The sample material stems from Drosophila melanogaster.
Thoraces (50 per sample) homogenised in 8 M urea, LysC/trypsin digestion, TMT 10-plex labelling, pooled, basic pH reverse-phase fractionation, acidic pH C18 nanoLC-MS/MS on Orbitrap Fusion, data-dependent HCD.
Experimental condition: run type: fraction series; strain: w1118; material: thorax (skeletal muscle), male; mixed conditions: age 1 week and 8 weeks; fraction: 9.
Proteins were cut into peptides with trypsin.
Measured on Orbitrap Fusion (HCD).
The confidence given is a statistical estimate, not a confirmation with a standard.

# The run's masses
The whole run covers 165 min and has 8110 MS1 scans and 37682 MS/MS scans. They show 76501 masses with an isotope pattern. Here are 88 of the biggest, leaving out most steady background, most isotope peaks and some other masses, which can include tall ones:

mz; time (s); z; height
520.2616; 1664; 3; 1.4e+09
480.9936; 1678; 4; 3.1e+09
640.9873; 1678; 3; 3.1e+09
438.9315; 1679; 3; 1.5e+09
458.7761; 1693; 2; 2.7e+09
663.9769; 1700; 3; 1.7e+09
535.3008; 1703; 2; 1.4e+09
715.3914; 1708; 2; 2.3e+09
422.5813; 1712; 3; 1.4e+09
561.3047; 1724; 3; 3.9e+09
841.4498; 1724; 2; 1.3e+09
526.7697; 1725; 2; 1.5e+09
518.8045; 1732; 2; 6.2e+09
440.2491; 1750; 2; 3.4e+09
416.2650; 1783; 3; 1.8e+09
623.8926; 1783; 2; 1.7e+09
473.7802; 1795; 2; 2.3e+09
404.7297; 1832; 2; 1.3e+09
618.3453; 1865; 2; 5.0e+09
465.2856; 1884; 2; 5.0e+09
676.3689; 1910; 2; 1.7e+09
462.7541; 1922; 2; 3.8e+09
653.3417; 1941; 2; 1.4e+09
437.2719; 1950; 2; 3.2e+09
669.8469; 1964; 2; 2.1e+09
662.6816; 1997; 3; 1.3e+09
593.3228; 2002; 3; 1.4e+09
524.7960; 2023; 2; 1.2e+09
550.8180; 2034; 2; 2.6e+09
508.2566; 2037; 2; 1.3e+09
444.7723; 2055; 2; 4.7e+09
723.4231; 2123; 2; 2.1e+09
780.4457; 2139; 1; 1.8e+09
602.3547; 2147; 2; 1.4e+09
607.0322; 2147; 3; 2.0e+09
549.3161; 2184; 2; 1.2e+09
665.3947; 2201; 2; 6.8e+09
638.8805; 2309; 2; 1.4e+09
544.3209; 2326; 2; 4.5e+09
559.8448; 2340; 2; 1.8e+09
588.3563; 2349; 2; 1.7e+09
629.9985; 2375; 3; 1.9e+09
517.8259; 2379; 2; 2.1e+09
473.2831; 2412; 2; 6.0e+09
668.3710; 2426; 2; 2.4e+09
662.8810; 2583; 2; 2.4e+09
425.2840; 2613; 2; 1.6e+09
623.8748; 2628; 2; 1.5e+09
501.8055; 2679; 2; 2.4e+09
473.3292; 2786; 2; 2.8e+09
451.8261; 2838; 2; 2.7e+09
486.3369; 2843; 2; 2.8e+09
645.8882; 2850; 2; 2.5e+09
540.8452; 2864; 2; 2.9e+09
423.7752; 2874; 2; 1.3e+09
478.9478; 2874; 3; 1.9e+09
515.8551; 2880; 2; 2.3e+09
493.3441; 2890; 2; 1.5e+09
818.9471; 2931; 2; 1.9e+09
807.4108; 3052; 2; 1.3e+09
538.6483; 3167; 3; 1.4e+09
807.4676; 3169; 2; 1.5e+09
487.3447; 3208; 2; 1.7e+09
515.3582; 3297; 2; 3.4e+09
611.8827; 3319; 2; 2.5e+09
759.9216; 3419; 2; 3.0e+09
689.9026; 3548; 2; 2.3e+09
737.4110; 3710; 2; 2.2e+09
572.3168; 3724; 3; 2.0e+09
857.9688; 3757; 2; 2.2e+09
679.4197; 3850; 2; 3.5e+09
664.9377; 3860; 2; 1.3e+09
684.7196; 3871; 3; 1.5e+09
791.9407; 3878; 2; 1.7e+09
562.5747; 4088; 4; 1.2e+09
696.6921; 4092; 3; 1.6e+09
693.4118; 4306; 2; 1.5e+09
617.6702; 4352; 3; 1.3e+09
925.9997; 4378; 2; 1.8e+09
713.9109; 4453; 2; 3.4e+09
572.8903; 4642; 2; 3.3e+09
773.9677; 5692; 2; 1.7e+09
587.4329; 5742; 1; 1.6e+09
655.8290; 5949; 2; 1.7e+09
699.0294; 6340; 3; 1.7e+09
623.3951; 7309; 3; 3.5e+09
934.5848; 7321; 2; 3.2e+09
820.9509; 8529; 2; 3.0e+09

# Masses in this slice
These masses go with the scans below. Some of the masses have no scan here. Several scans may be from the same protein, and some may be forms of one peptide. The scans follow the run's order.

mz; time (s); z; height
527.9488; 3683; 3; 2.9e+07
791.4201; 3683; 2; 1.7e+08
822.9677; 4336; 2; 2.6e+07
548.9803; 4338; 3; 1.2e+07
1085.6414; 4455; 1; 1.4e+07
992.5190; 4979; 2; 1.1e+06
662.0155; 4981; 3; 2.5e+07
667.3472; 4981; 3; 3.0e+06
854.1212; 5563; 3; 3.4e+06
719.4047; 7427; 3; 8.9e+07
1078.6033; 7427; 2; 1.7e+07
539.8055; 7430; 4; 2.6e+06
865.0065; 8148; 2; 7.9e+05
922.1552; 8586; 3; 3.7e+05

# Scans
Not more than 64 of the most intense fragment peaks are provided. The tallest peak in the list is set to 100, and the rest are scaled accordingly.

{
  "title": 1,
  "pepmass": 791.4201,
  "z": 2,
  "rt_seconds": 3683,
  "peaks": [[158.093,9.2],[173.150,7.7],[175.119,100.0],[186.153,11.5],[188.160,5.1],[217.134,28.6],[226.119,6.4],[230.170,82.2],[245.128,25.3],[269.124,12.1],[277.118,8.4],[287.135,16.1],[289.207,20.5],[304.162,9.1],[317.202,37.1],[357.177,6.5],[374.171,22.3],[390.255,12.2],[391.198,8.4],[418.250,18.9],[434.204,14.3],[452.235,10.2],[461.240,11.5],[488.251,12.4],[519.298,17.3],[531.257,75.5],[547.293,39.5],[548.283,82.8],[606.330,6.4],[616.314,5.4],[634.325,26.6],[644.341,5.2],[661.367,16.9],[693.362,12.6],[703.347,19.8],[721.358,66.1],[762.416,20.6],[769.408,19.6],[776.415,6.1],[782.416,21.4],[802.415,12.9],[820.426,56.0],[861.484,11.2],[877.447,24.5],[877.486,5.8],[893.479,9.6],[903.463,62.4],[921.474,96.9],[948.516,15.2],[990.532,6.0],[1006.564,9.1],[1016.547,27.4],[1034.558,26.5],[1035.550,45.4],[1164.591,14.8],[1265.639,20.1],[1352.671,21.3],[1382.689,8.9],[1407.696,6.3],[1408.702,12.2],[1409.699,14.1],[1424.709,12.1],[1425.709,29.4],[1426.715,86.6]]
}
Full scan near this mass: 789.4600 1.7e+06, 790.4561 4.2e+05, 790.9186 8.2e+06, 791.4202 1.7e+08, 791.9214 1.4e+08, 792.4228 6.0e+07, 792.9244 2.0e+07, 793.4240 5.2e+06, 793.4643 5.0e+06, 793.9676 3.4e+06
Top candidate: (tmt)-STESSVTIPFER (0.99)
Protein: Phenoloxidase 2 (PPO2, Q9V521) (or a close relative)
Ion assignments:
158.093: y1-NH3
175.119: y1
217.134: int(PF-CO)
230.170: tag ion
245.128: int(PF)
277.118: int(FE)
287.135: y2-NH3
289.207: a1
304.162: y2
317.202: b1
374.171: int(PFE)
390.255: a2
418.250: b2
434.204: y3-NH3
519.298: a3
531.257: y4-NH3
547.293: b3
548.283: y4
606.330: a4
616.314: b4-H2O
634.325: b4
644.341: y5-NH3
661.367: y5
693.362: a5
703.347: b5-H2O
721.358: b5
762.416: y6
782.416: precursor-H2O^2+
802.415: b6-H2O
820.426: b6
861.484: y7
893.479: a7
903.463: b7-H2O
921.474: b7
948.516: y8
1006.564: a8
1016.547: b8-H2O
1034.558: b8
1035.550: y9
1164.591: y10
1265.639: y11

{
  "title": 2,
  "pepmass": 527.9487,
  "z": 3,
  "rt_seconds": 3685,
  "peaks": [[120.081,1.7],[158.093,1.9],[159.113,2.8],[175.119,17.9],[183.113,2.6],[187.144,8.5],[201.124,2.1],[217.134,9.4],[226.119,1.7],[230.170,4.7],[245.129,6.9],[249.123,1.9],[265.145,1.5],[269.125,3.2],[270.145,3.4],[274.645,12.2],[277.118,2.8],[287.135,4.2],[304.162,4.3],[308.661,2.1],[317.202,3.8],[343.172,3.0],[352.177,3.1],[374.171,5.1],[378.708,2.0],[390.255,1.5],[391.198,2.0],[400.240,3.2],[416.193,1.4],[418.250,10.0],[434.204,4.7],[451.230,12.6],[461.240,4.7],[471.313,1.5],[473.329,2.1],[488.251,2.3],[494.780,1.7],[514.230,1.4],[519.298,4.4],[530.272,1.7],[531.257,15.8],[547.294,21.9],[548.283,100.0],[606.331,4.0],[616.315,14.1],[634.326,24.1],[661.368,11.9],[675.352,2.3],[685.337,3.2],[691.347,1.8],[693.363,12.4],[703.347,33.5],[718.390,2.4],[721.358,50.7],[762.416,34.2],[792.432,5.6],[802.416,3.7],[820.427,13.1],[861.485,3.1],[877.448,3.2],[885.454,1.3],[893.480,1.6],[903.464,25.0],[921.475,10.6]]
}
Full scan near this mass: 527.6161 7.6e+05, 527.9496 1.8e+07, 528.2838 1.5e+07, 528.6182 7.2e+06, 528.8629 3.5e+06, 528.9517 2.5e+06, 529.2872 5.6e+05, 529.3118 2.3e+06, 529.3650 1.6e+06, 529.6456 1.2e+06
Same neutral mass as scan 1, at another charge and at about the same time. Shared peaks include scan 1's b6, b7, y1, y2, y4, y5, y6 and y7.
Top candidate: (tmt)-STESSVTIPFER (0.99)
Protein: Phenoloxidase 2 (PPO2, Q9V521) (or a close relative)
Ion assignments:
120.081: immonium F
158.093: y1-NH3
175.119: y1
183.113: int(VT-H2O)
201.124: int(VT)
217.134: int(PF-CO)
226.119: y3^2+
230.170: tag ion
245.129: int(PF)
249.123: int(FE-CO)
274.645: y4^2+
277.118: int(FE)
287.135: y2-NH3
304.162: y2
317.202: b1
374.171: int(PFE)
390.255: a2
400.240: b2-H2O
418.250: b2
434.204: y3-NH3
451.230: y3
519.298: a3
530.272: y4-H2O
531.257: y4-NH3
547.294: b3
548.283: y4
606.331: a4
616.315: b4-H2O
634.326: b4
661.368: y5
693.363: a5
703.347: b5-H2O
721.358: b5
762.416: y6
792.432: a6
802.416: b6-H2O
820.427: b6
861.485: y7
893.480: a7
903.464: b7-H2O
921.475: b7

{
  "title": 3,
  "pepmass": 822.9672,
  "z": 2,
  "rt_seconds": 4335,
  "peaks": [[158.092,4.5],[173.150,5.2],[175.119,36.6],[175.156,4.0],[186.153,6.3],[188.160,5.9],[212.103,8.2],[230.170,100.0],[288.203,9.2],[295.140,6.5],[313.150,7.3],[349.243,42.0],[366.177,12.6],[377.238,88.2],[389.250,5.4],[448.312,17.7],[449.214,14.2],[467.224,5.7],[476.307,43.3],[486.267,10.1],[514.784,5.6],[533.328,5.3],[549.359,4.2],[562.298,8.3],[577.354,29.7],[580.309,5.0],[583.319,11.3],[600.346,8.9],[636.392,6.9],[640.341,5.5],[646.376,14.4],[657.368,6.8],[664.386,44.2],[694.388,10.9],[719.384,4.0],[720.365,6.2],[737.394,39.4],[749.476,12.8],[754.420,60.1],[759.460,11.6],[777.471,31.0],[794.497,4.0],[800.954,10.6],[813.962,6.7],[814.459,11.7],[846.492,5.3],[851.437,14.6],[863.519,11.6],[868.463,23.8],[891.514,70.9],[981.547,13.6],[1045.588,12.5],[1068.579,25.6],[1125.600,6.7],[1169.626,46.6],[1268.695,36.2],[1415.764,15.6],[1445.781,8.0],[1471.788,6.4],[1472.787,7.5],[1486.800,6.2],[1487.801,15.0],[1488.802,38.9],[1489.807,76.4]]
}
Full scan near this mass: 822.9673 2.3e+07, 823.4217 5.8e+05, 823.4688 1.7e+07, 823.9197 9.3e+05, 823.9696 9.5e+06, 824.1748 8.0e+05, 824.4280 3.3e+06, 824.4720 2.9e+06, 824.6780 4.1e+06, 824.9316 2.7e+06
Top candidate: (tmt)-FVTSLNPGPNTIR (0.99)
Protein: Phenoloxidase 2 (PPO2, Q9V521)
Ion assignments:
158.092: y1-NH3
175.119: y1
212.103: int(NP)
230.170: tag ion
288.203: y2
295.140: int(PNT-H2O)
313.150: int(PNT)
349.243: a1
366.177: int(NPGP)
377.238: b1
389.250: y3
448.312: a2
467.224: int(PGPNT)
476.307: b2
486.267: y4-NH3
549.359: a3
577.354: b3
580.309: int(PGPNTI)
583.319: y5-NH3
600.346: y5
636.392: a4
640.341: y6-NH3
646.376: b4-H2O
657.368: y6
664.386: b4
737.394: y7-NH3
749.476: a5
754.420: y7
759.460: b5-H2O
777.471: b5
813.962: precursor-H2O^2+
814.459: precursor-NH3^2+
851.437: y8-NH3
863.519: a6
868.463: y8
891.514: b6
981.547: y9
1045.588: b8
1068.579: y10
1169.626: y11
1268.695: y12

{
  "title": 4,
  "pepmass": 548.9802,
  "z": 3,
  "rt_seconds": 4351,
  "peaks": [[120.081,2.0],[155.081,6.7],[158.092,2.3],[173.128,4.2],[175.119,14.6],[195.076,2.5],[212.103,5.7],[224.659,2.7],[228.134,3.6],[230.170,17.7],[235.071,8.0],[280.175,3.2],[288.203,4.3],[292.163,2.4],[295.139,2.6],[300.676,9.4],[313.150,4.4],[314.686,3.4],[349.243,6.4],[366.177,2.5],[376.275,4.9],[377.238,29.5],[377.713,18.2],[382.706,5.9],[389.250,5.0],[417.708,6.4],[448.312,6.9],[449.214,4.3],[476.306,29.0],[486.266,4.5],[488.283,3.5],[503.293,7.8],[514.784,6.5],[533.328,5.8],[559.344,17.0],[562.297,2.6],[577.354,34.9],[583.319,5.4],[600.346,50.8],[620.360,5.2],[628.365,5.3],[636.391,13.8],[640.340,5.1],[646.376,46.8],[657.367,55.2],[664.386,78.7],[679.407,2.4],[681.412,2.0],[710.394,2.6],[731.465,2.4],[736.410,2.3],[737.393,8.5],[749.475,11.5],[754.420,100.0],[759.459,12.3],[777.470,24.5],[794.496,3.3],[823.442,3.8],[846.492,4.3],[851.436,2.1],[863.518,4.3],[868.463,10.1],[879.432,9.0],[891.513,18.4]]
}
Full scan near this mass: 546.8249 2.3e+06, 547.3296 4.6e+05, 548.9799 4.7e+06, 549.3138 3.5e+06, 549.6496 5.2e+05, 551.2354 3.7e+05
The same neutral mass as scan 3, in a different charge state and at about the same time. The peaks in common include scan 3's b6, y1, y2, y3, y5, y6, y7 and y8.
Top candidate: (tmt)-FVTSLNPGPNTIR (0.99)
Protein: Phenoloxidase 2 (PPO2, Q9V521)
Ion assignments:
120.081: immonium F
155.081: int(PG)
158.092: y1-NH3
175.119: y1
212.103: int(NP)
228.134: int(LN)
230.170: tag ion
288.203: y2
292.163: y5-NH3^2+
295.139: int(PNT-H2O)
300.676: y5^2+
313.150: int(PNT)
349.243: a1
366.177: int(NPGP)
377.238: b1
377.713: y7^2+
389.250: y3
448.312: a2
476.306: b2
486.266: y4-NH3
503.293: y4
559.344: b3-H2O
577.354: b3
583.319: y5-NH3
600.346: y5
636.391: a4
640.340: y6-NH3
646.376: b4-H2O
657.367: y6
664.386: b4
736.410: y7-H2O
737.393: y7-NH3
749.475: a5
754.420: y7
759.459: b5-H2O
777.470: b5
851.436: y8-NH3
863.518: a6
868.463: y8
891.513: b6

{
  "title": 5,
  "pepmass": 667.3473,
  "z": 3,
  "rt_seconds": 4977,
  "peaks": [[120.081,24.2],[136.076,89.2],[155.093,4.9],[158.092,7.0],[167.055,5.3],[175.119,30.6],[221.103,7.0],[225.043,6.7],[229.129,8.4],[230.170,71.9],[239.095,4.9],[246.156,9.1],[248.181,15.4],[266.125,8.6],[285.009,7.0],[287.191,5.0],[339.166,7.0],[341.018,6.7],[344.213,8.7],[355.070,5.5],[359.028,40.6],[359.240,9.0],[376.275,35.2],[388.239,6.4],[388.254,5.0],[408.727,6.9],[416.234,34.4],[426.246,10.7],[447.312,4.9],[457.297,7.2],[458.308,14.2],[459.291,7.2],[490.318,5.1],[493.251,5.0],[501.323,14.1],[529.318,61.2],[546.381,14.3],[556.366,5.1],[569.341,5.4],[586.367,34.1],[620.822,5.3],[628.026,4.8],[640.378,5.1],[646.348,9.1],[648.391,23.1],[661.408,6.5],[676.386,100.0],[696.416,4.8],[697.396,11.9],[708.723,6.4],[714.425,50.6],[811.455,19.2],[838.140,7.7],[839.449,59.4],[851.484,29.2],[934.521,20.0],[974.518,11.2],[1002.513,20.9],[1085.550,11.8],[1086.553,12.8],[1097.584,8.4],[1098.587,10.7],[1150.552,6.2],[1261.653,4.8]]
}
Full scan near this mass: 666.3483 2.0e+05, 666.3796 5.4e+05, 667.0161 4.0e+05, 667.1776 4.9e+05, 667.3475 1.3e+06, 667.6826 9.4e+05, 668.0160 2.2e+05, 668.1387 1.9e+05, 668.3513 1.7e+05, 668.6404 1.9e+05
Top candidate: (tmt)-GELFYYM(ox)HQQVIAR (0.99)
Protein: Phenoloxidase 2 (PPO2, Q9V521)
Ion assignments:
120.081: immonium F
136.076: immonium Y
158.092: y1-NH3
175.119: y1
229.129: y2-NH3
230.170: tag ion
246.156: y2
266.125: int(HQ)
287.191: b1
359.240: y3
388.239: a2
416.234: b2
426.246: y7^2+
458.308: y4
493.251: int(HQQV)
501.323: a3
529.318: b3
569.341: y5-NH3
586.367: y5
648.391: a4
676.386: b4
697.396: y6-NH3
714.425: y6
811.455: a5
839.449: b5
851.484: y7
934.521: y8-CH4SO
974.518: a6
1002.513: b6
1085.550: b7-CH4SO
1086.553: b7-CH4SO iso1
1097.584: y9-CH4SO
1098.587: y9-CH4SO iso1

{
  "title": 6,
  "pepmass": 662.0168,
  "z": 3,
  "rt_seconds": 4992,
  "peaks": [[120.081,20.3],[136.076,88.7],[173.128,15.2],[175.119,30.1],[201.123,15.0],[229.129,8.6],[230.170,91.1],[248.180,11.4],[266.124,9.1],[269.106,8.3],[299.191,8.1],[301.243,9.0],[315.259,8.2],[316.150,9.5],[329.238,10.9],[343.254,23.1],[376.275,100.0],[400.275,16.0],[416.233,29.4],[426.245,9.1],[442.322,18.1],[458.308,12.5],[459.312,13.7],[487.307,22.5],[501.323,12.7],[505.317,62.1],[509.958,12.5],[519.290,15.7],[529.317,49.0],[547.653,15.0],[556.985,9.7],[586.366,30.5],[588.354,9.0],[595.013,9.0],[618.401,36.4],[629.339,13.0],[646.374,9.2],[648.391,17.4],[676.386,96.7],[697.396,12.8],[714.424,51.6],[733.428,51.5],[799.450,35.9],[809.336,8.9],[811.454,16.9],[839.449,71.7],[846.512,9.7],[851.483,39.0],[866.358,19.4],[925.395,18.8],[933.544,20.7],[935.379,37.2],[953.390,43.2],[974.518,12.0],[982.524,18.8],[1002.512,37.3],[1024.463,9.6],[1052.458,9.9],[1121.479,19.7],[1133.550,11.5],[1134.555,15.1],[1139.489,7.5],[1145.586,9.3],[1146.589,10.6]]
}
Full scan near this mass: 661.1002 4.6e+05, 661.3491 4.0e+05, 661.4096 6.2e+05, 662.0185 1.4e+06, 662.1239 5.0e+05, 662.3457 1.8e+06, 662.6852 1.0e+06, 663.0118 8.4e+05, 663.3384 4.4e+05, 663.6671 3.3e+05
Against scan 5, this peptide measures about 15.99 Da lighter. Shared peaks include that scan's b5, b6, y1, y4, y5, y6, y7 and y7^2+.
Top candidate: (tmt)-GELFYYMHQQVIAR (0.99)
Protein: Phenoloxidase 2 (PPO2, Q9V521)
Ion assignments:
120.081: immonium F
136.076: immonium Y
175.119: y1
229.129: y2-NH3
230.170: tag ion
266.124: int(HQ)
269.106: int(MH)
416.233: b2
426.245: y7^2+
458.308: y4
501.323: a3
529.317: b3
586.366: y5
648.391: a4
676.386: b4
697.396: y6-NH3
714.424: y6
811.454: a5
839.449: b5
851.483: y7
974.518: a6
982.524: y8
1002.512: b6
1133.550: b7
1134.555: b7 iso1
1145.586: y9
1146.589: y9 iso1

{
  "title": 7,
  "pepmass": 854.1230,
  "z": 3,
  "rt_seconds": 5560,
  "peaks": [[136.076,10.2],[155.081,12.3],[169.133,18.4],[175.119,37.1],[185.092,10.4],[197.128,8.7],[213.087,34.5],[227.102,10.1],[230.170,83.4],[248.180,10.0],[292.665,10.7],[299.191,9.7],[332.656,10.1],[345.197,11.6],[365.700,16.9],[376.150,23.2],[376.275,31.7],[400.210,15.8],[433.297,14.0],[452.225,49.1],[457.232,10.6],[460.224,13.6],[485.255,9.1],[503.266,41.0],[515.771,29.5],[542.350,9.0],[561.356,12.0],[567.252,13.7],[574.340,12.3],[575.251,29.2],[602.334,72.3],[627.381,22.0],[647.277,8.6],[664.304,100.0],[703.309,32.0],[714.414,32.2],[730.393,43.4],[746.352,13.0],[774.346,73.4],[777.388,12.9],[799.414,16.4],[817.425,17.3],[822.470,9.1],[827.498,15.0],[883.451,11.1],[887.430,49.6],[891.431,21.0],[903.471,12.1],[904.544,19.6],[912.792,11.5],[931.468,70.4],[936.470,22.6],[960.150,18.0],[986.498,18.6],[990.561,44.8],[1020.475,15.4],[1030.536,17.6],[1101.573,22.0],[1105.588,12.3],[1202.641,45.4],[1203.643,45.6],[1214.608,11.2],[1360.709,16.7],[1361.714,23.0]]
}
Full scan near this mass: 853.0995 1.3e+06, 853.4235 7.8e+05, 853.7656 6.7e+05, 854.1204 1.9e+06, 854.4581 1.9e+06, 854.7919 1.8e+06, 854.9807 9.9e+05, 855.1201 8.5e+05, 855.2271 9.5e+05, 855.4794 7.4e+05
Top candidate: (tmt)-DGTVQSNVAVGTPDYISPEILR (0.99)
Protein: Serine/threonine-protein kinase Genghis Khan (gek, Q9W1B0)
Ion assignments:
136.076: immonium Y
175.119: y1
230.170: tag ion
345.197: b1
376.150: int(PDY)
485.255: b3-H2O
503.266: b3
574.340: a4
602.334: b4
627.381: y5
714.414: y6
730.393: b5
799.414: b6-H2O
817.425: b6
827.498: y7
903.471: a7
931.468: b7
990.561: y8
1030.536: b8
1101.573: b9
1105.588: y9
1202.641: y10
1203.643: y10 iso1
1360.709: y12
1361.714: y12 iso1

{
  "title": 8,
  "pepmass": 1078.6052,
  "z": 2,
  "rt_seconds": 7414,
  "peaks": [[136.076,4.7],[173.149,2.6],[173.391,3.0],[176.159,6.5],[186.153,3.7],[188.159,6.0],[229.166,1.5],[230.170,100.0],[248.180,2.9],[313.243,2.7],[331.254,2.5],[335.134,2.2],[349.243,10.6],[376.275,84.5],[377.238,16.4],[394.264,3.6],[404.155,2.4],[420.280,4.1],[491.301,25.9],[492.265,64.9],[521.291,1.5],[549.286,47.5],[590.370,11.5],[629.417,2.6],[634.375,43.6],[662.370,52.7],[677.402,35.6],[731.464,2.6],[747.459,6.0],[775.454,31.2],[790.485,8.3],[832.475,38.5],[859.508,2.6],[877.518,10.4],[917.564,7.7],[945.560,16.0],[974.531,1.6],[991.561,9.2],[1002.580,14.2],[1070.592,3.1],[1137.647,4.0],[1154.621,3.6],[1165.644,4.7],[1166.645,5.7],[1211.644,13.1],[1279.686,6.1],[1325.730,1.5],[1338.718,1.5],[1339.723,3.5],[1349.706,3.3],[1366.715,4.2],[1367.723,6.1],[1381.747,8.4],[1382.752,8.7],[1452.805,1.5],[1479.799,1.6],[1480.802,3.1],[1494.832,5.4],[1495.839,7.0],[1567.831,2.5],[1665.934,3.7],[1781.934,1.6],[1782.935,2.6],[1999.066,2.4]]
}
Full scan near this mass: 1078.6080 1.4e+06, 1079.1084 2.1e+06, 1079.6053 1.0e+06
Top candidate: (tmt)-FDGILGLGYNSISVDK(tmt) (0.99)
Protein: Cathepsin D (cathD, Q7K485)
Ion assignments:
136.076: immonium Y
230.170: tag ion
335.134: int(GYN)
349.243: a1
376.275: y1
377.238: b1
491.301: y2
492.265: b2
521.291: a3
549.286: b3
590.370: y3
634.375: a4
662.370: b4
677.402: y4
747.459: a5
775.454: b5
790.485: y5
832.475: b6
859.508: y6-H2O
877.518: y6
917.564: a7
945.560: b7
974.531: y7-NH3
991.561: y7
1002.580: b8
1137.647: a9
1154.621: y8
1165.644: b9
1166.645: b9 iso1
1211.644: y9
1279.686: b10
1338.718: a11
1366.715: b11
1367.723: b11 iso1
1381.747: y11
1382.752: y11 iso1
1479.799: b12
1494.832: y12
1495.839: y12 iso1

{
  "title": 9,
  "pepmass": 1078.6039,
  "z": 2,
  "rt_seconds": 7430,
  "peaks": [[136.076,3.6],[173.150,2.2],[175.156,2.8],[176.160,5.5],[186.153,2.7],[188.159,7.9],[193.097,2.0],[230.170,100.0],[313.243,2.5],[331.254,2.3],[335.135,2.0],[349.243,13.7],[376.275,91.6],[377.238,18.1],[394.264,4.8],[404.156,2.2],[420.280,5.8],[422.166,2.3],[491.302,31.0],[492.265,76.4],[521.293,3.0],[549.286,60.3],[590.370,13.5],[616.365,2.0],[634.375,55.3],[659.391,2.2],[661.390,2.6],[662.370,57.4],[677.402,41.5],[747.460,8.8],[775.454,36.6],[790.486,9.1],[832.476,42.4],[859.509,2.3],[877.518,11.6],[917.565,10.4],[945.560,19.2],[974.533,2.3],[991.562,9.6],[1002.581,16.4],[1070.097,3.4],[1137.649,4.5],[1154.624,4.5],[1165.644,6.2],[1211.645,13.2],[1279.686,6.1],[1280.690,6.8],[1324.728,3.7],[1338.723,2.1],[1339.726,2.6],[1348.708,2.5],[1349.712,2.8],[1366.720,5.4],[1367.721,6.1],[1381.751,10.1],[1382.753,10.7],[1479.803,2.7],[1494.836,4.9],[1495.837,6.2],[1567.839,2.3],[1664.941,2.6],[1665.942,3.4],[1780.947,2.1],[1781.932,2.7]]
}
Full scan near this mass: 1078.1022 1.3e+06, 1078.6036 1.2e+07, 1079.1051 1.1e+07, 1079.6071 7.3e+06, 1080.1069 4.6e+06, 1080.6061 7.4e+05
Same precursor as scan 8 and at about the same time. The peaks in common include scan 8's y4, y5, y6, y7, y8, y9, y11 and y12.
Top candidate: (tmt)-FDGILGLGYNSISVDK(tmt) (0.99)
Protein: Cathepsin D (cathD, Q7K485)
Ion assignments:
136.076: immonium Y
230.170: tag ion
335.135: int(GYN)
349.243: a1
376.275: y1
377.238: b1
422.166: int(GYNS)
491.302: y2
492.265: b2
521.293: a3
549.286: b3
590.370: y3
634.375: a4
659.391: y4-H2O
662.370: b4
677.402: y4
747.460: a5
775.454: b5
790.486: y5
832.476: b6
859.509: y6-H2O
877.518: y6
917.565: a7
945.560: b7
974.533: y7-NH3
991.562: y7
1002.581: b8
1070.097: precursor-NH3^2+
1137.649: a9
1154.624: y8
1165.644: b9
1211.645: y9
1279.686: b10
1280.690: b10 iso1
1324.728: y10
1338.723: a11
1339.726: a11 iso1
1348.708: b11-H2O
1349.712: b11-H2O iso1
1366.720: b11
1367.721: b11 iso1
1381.751: y11
1382.753: y11 iso1
1479.803: b12
1494.836: y12
1495.837: y12 iso1
1664.941: y14
1665.942: y14 iso1

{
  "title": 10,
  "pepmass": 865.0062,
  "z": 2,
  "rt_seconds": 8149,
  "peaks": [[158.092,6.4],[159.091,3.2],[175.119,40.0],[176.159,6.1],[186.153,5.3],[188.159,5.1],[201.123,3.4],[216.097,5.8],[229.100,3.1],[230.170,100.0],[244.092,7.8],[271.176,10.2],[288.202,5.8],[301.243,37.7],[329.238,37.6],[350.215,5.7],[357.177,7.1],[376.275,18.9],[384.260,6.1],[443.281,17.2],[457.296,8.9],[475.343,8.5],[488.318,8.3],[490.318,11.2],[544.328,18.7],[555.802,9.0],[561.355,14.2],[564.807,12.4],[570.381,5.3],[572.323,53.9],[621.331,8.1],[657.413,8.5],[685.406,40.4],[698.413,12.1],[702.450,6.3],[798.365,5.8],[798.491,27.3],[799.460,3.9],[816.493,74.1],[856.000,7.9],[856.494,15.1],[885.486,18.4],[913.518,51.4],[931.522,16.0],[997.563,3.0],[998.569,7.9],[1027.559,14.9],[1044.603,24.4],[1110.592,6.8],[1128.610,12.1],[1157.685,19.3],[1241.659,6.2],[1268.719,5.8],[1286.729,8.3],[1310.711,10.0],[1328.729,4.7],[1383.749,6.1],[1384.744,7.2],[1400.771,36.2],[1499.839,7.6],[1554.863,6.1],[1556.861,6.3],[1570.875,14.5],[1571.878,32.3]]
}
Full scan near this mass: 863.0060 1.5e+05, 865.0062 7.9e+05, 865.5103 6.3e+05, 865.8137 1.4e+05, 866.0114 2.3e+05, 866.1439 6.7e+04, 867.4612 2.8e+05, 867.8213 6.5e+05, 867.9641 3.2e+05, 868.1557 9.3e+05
Top candidate: (tmt)-VNEILDNTLSLIR (0.99)
Protein: Serine/threonine-protein kinase Genghis Khan (gek, Q9W1B0)
Ion assignments:
158.092: y1-NH3
175.119: y1
201.123: int(LS)
216.097: int(NT)
230.170: tag ion
244.092: int(NE)
271.176: y2-NH3
288.202: y2
301.243: a1
329.238: b1
357.177: int(NEI)
384.260: y3-NH3
443.281: b2
488.318: y4
544.328: a3
572.323: b3
657.413: a4
685.406: b4
702.450: y6
798.491: b5
799.460: y7-NH3
816.493: y7
856.000: precursor-H2O^2+
856.494: precursor-NH3^2+
913.518: b6
931.522: y8
1027.559: b7
1044.603: y9
1110.592: b8-H2O
1128.610: b8
1157.685: y10
1268.719: y11-H2O
1286.729: y11
1310.711: b10-H2O
1328.729: b10
1383.749: y12-NH3
1384.744: y12-NH3 iso1
1400.771: y12

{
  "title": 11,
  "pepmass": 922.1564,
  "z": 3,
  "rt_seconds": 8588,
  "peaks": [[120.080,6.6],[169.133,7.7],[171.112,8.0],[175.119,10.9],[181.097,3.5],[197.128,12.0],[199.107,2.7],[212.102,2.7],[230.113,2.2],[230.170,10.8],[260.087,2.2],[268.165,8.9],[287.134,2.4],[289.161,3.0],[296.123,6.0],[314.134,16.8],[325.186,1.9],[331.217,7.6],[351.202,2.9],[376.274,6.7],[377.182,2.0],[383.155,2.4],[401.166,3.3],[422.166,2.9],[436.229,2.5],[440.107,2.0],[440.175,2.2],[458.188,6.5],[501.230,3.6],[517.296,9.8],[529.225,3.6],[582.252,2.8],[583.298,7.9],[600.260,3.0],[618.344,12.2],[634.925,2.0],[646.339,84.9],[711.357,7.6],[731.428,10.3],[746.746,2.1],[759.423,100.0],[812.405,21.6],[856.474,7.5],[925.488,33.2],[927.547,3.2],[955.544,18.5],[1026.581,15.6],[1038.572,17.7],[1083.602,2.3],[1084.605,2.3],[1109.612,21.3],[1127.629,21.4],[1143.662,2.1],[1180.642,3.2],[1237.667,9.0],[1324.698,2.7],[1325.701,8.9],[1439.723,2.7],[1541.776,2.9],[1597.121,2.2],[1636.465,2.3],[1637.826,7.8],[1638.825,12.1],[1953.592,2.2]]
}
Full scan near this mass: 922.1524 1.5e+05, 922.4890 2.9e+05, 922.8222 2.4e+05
Top candidate: (tmt)-TWEIPVATPTDSGAAILTQFFNR (0.99)
Protein: Globin (glob1, Q9U1K3)
Ion assignments:
120.080: immonium F
169.133: int(PV-CO)
171.112: int(VA)
175.119: y1
181.097: int(TP-H2O)
197.128: int(PV)
199.107: int(TP)
212.102: int(TQ-H2O)
230.113: int(TQ)
230.170: tag ion
260.087: int(DSG)
268.165: int(PVA)
287.134: int(SGAA)
289.161: y2
296.123: int(PTD-H2O)
314.134: int(PTD)
331.217: b1
377.182: int(TQF)
401.166: int(PTDS)
436.229: y3
458.188: int(PTDSG)
517.296: b2
529.225: int(PTDSGA)
583.298: y4
618.344: a3
646.339: b3
711.357: y5
731.428: a4
759.423: b4
812.405: y6
856.474: b5
925.488: y7
927.547: a6
955.544: b6
1026.581: b7
1038.572: y8
1109.612: y9
1127.629: b8
1180.642: y10
1237.667: y11
1324.698: y12
1439.723: y13
1637.826: y15
1638.825: y15 iso1

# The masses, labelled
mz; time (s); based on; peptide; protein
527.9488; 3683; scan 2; (tmt)-STESSVTIPFER; PPO2 (or a close relative)
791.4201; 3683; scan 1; (tmt)-STESSVTIPFER; PPO2 (or a close relative)
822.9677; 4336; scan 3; (tmt)-FVTSLNPGPNTIR; PPO2
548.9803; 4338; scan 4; (tmt)-FVTSLNPGPNTIR; PPO2
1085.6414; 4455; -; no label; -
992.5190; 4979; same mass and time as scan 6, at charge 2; (tmt)-GELFYYMHQQVIAR; PPO2
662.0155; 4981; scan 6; (tmt)-GELFYYMHQQVIAR; PPO2
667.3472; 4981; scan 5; (tmt)-GELFYYM(ox)HQQVIAR; PPO2
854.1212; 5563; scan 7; (tmt)-DGTVQSNVAVGTPDYISPEILR; gek
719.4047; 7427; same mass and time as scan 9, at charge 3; (tmt)-FDGILGLGYNSISVDK(tmt); cathD
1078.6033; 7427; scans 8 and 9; (tmt)-FDGILGLGYNSISVDK(tmt); cathD
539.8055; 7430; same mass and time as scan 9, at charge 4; (tmt)-FDGILGLGYNSISVDK(tmt); cathD
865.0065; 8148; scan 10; (tmt)-VNEILDNTLSLIR; gek
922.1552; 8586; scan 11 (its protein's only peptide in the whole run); (tmt)-TWEIPVATPTDSGAAILTQFFNR; glob1 (rests on one peptide)

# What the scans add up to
- Scans 1, 2, 3, 4, 5 and 6: 3 peptides of Phenoloxidase 2 (PPO2, Q9V521). These scans cover residues 231-244, 532-544 and 547-558 of its 684 residues. 1 of the peptides could also come from a close relative.
- Scans 7 and 10: 2 peptides of Serine/threonine-protein kinase Genghis Khan (gek, Q9W1B0). These scans cover residues 252-273 and 1192-1204 of its 1637 residues.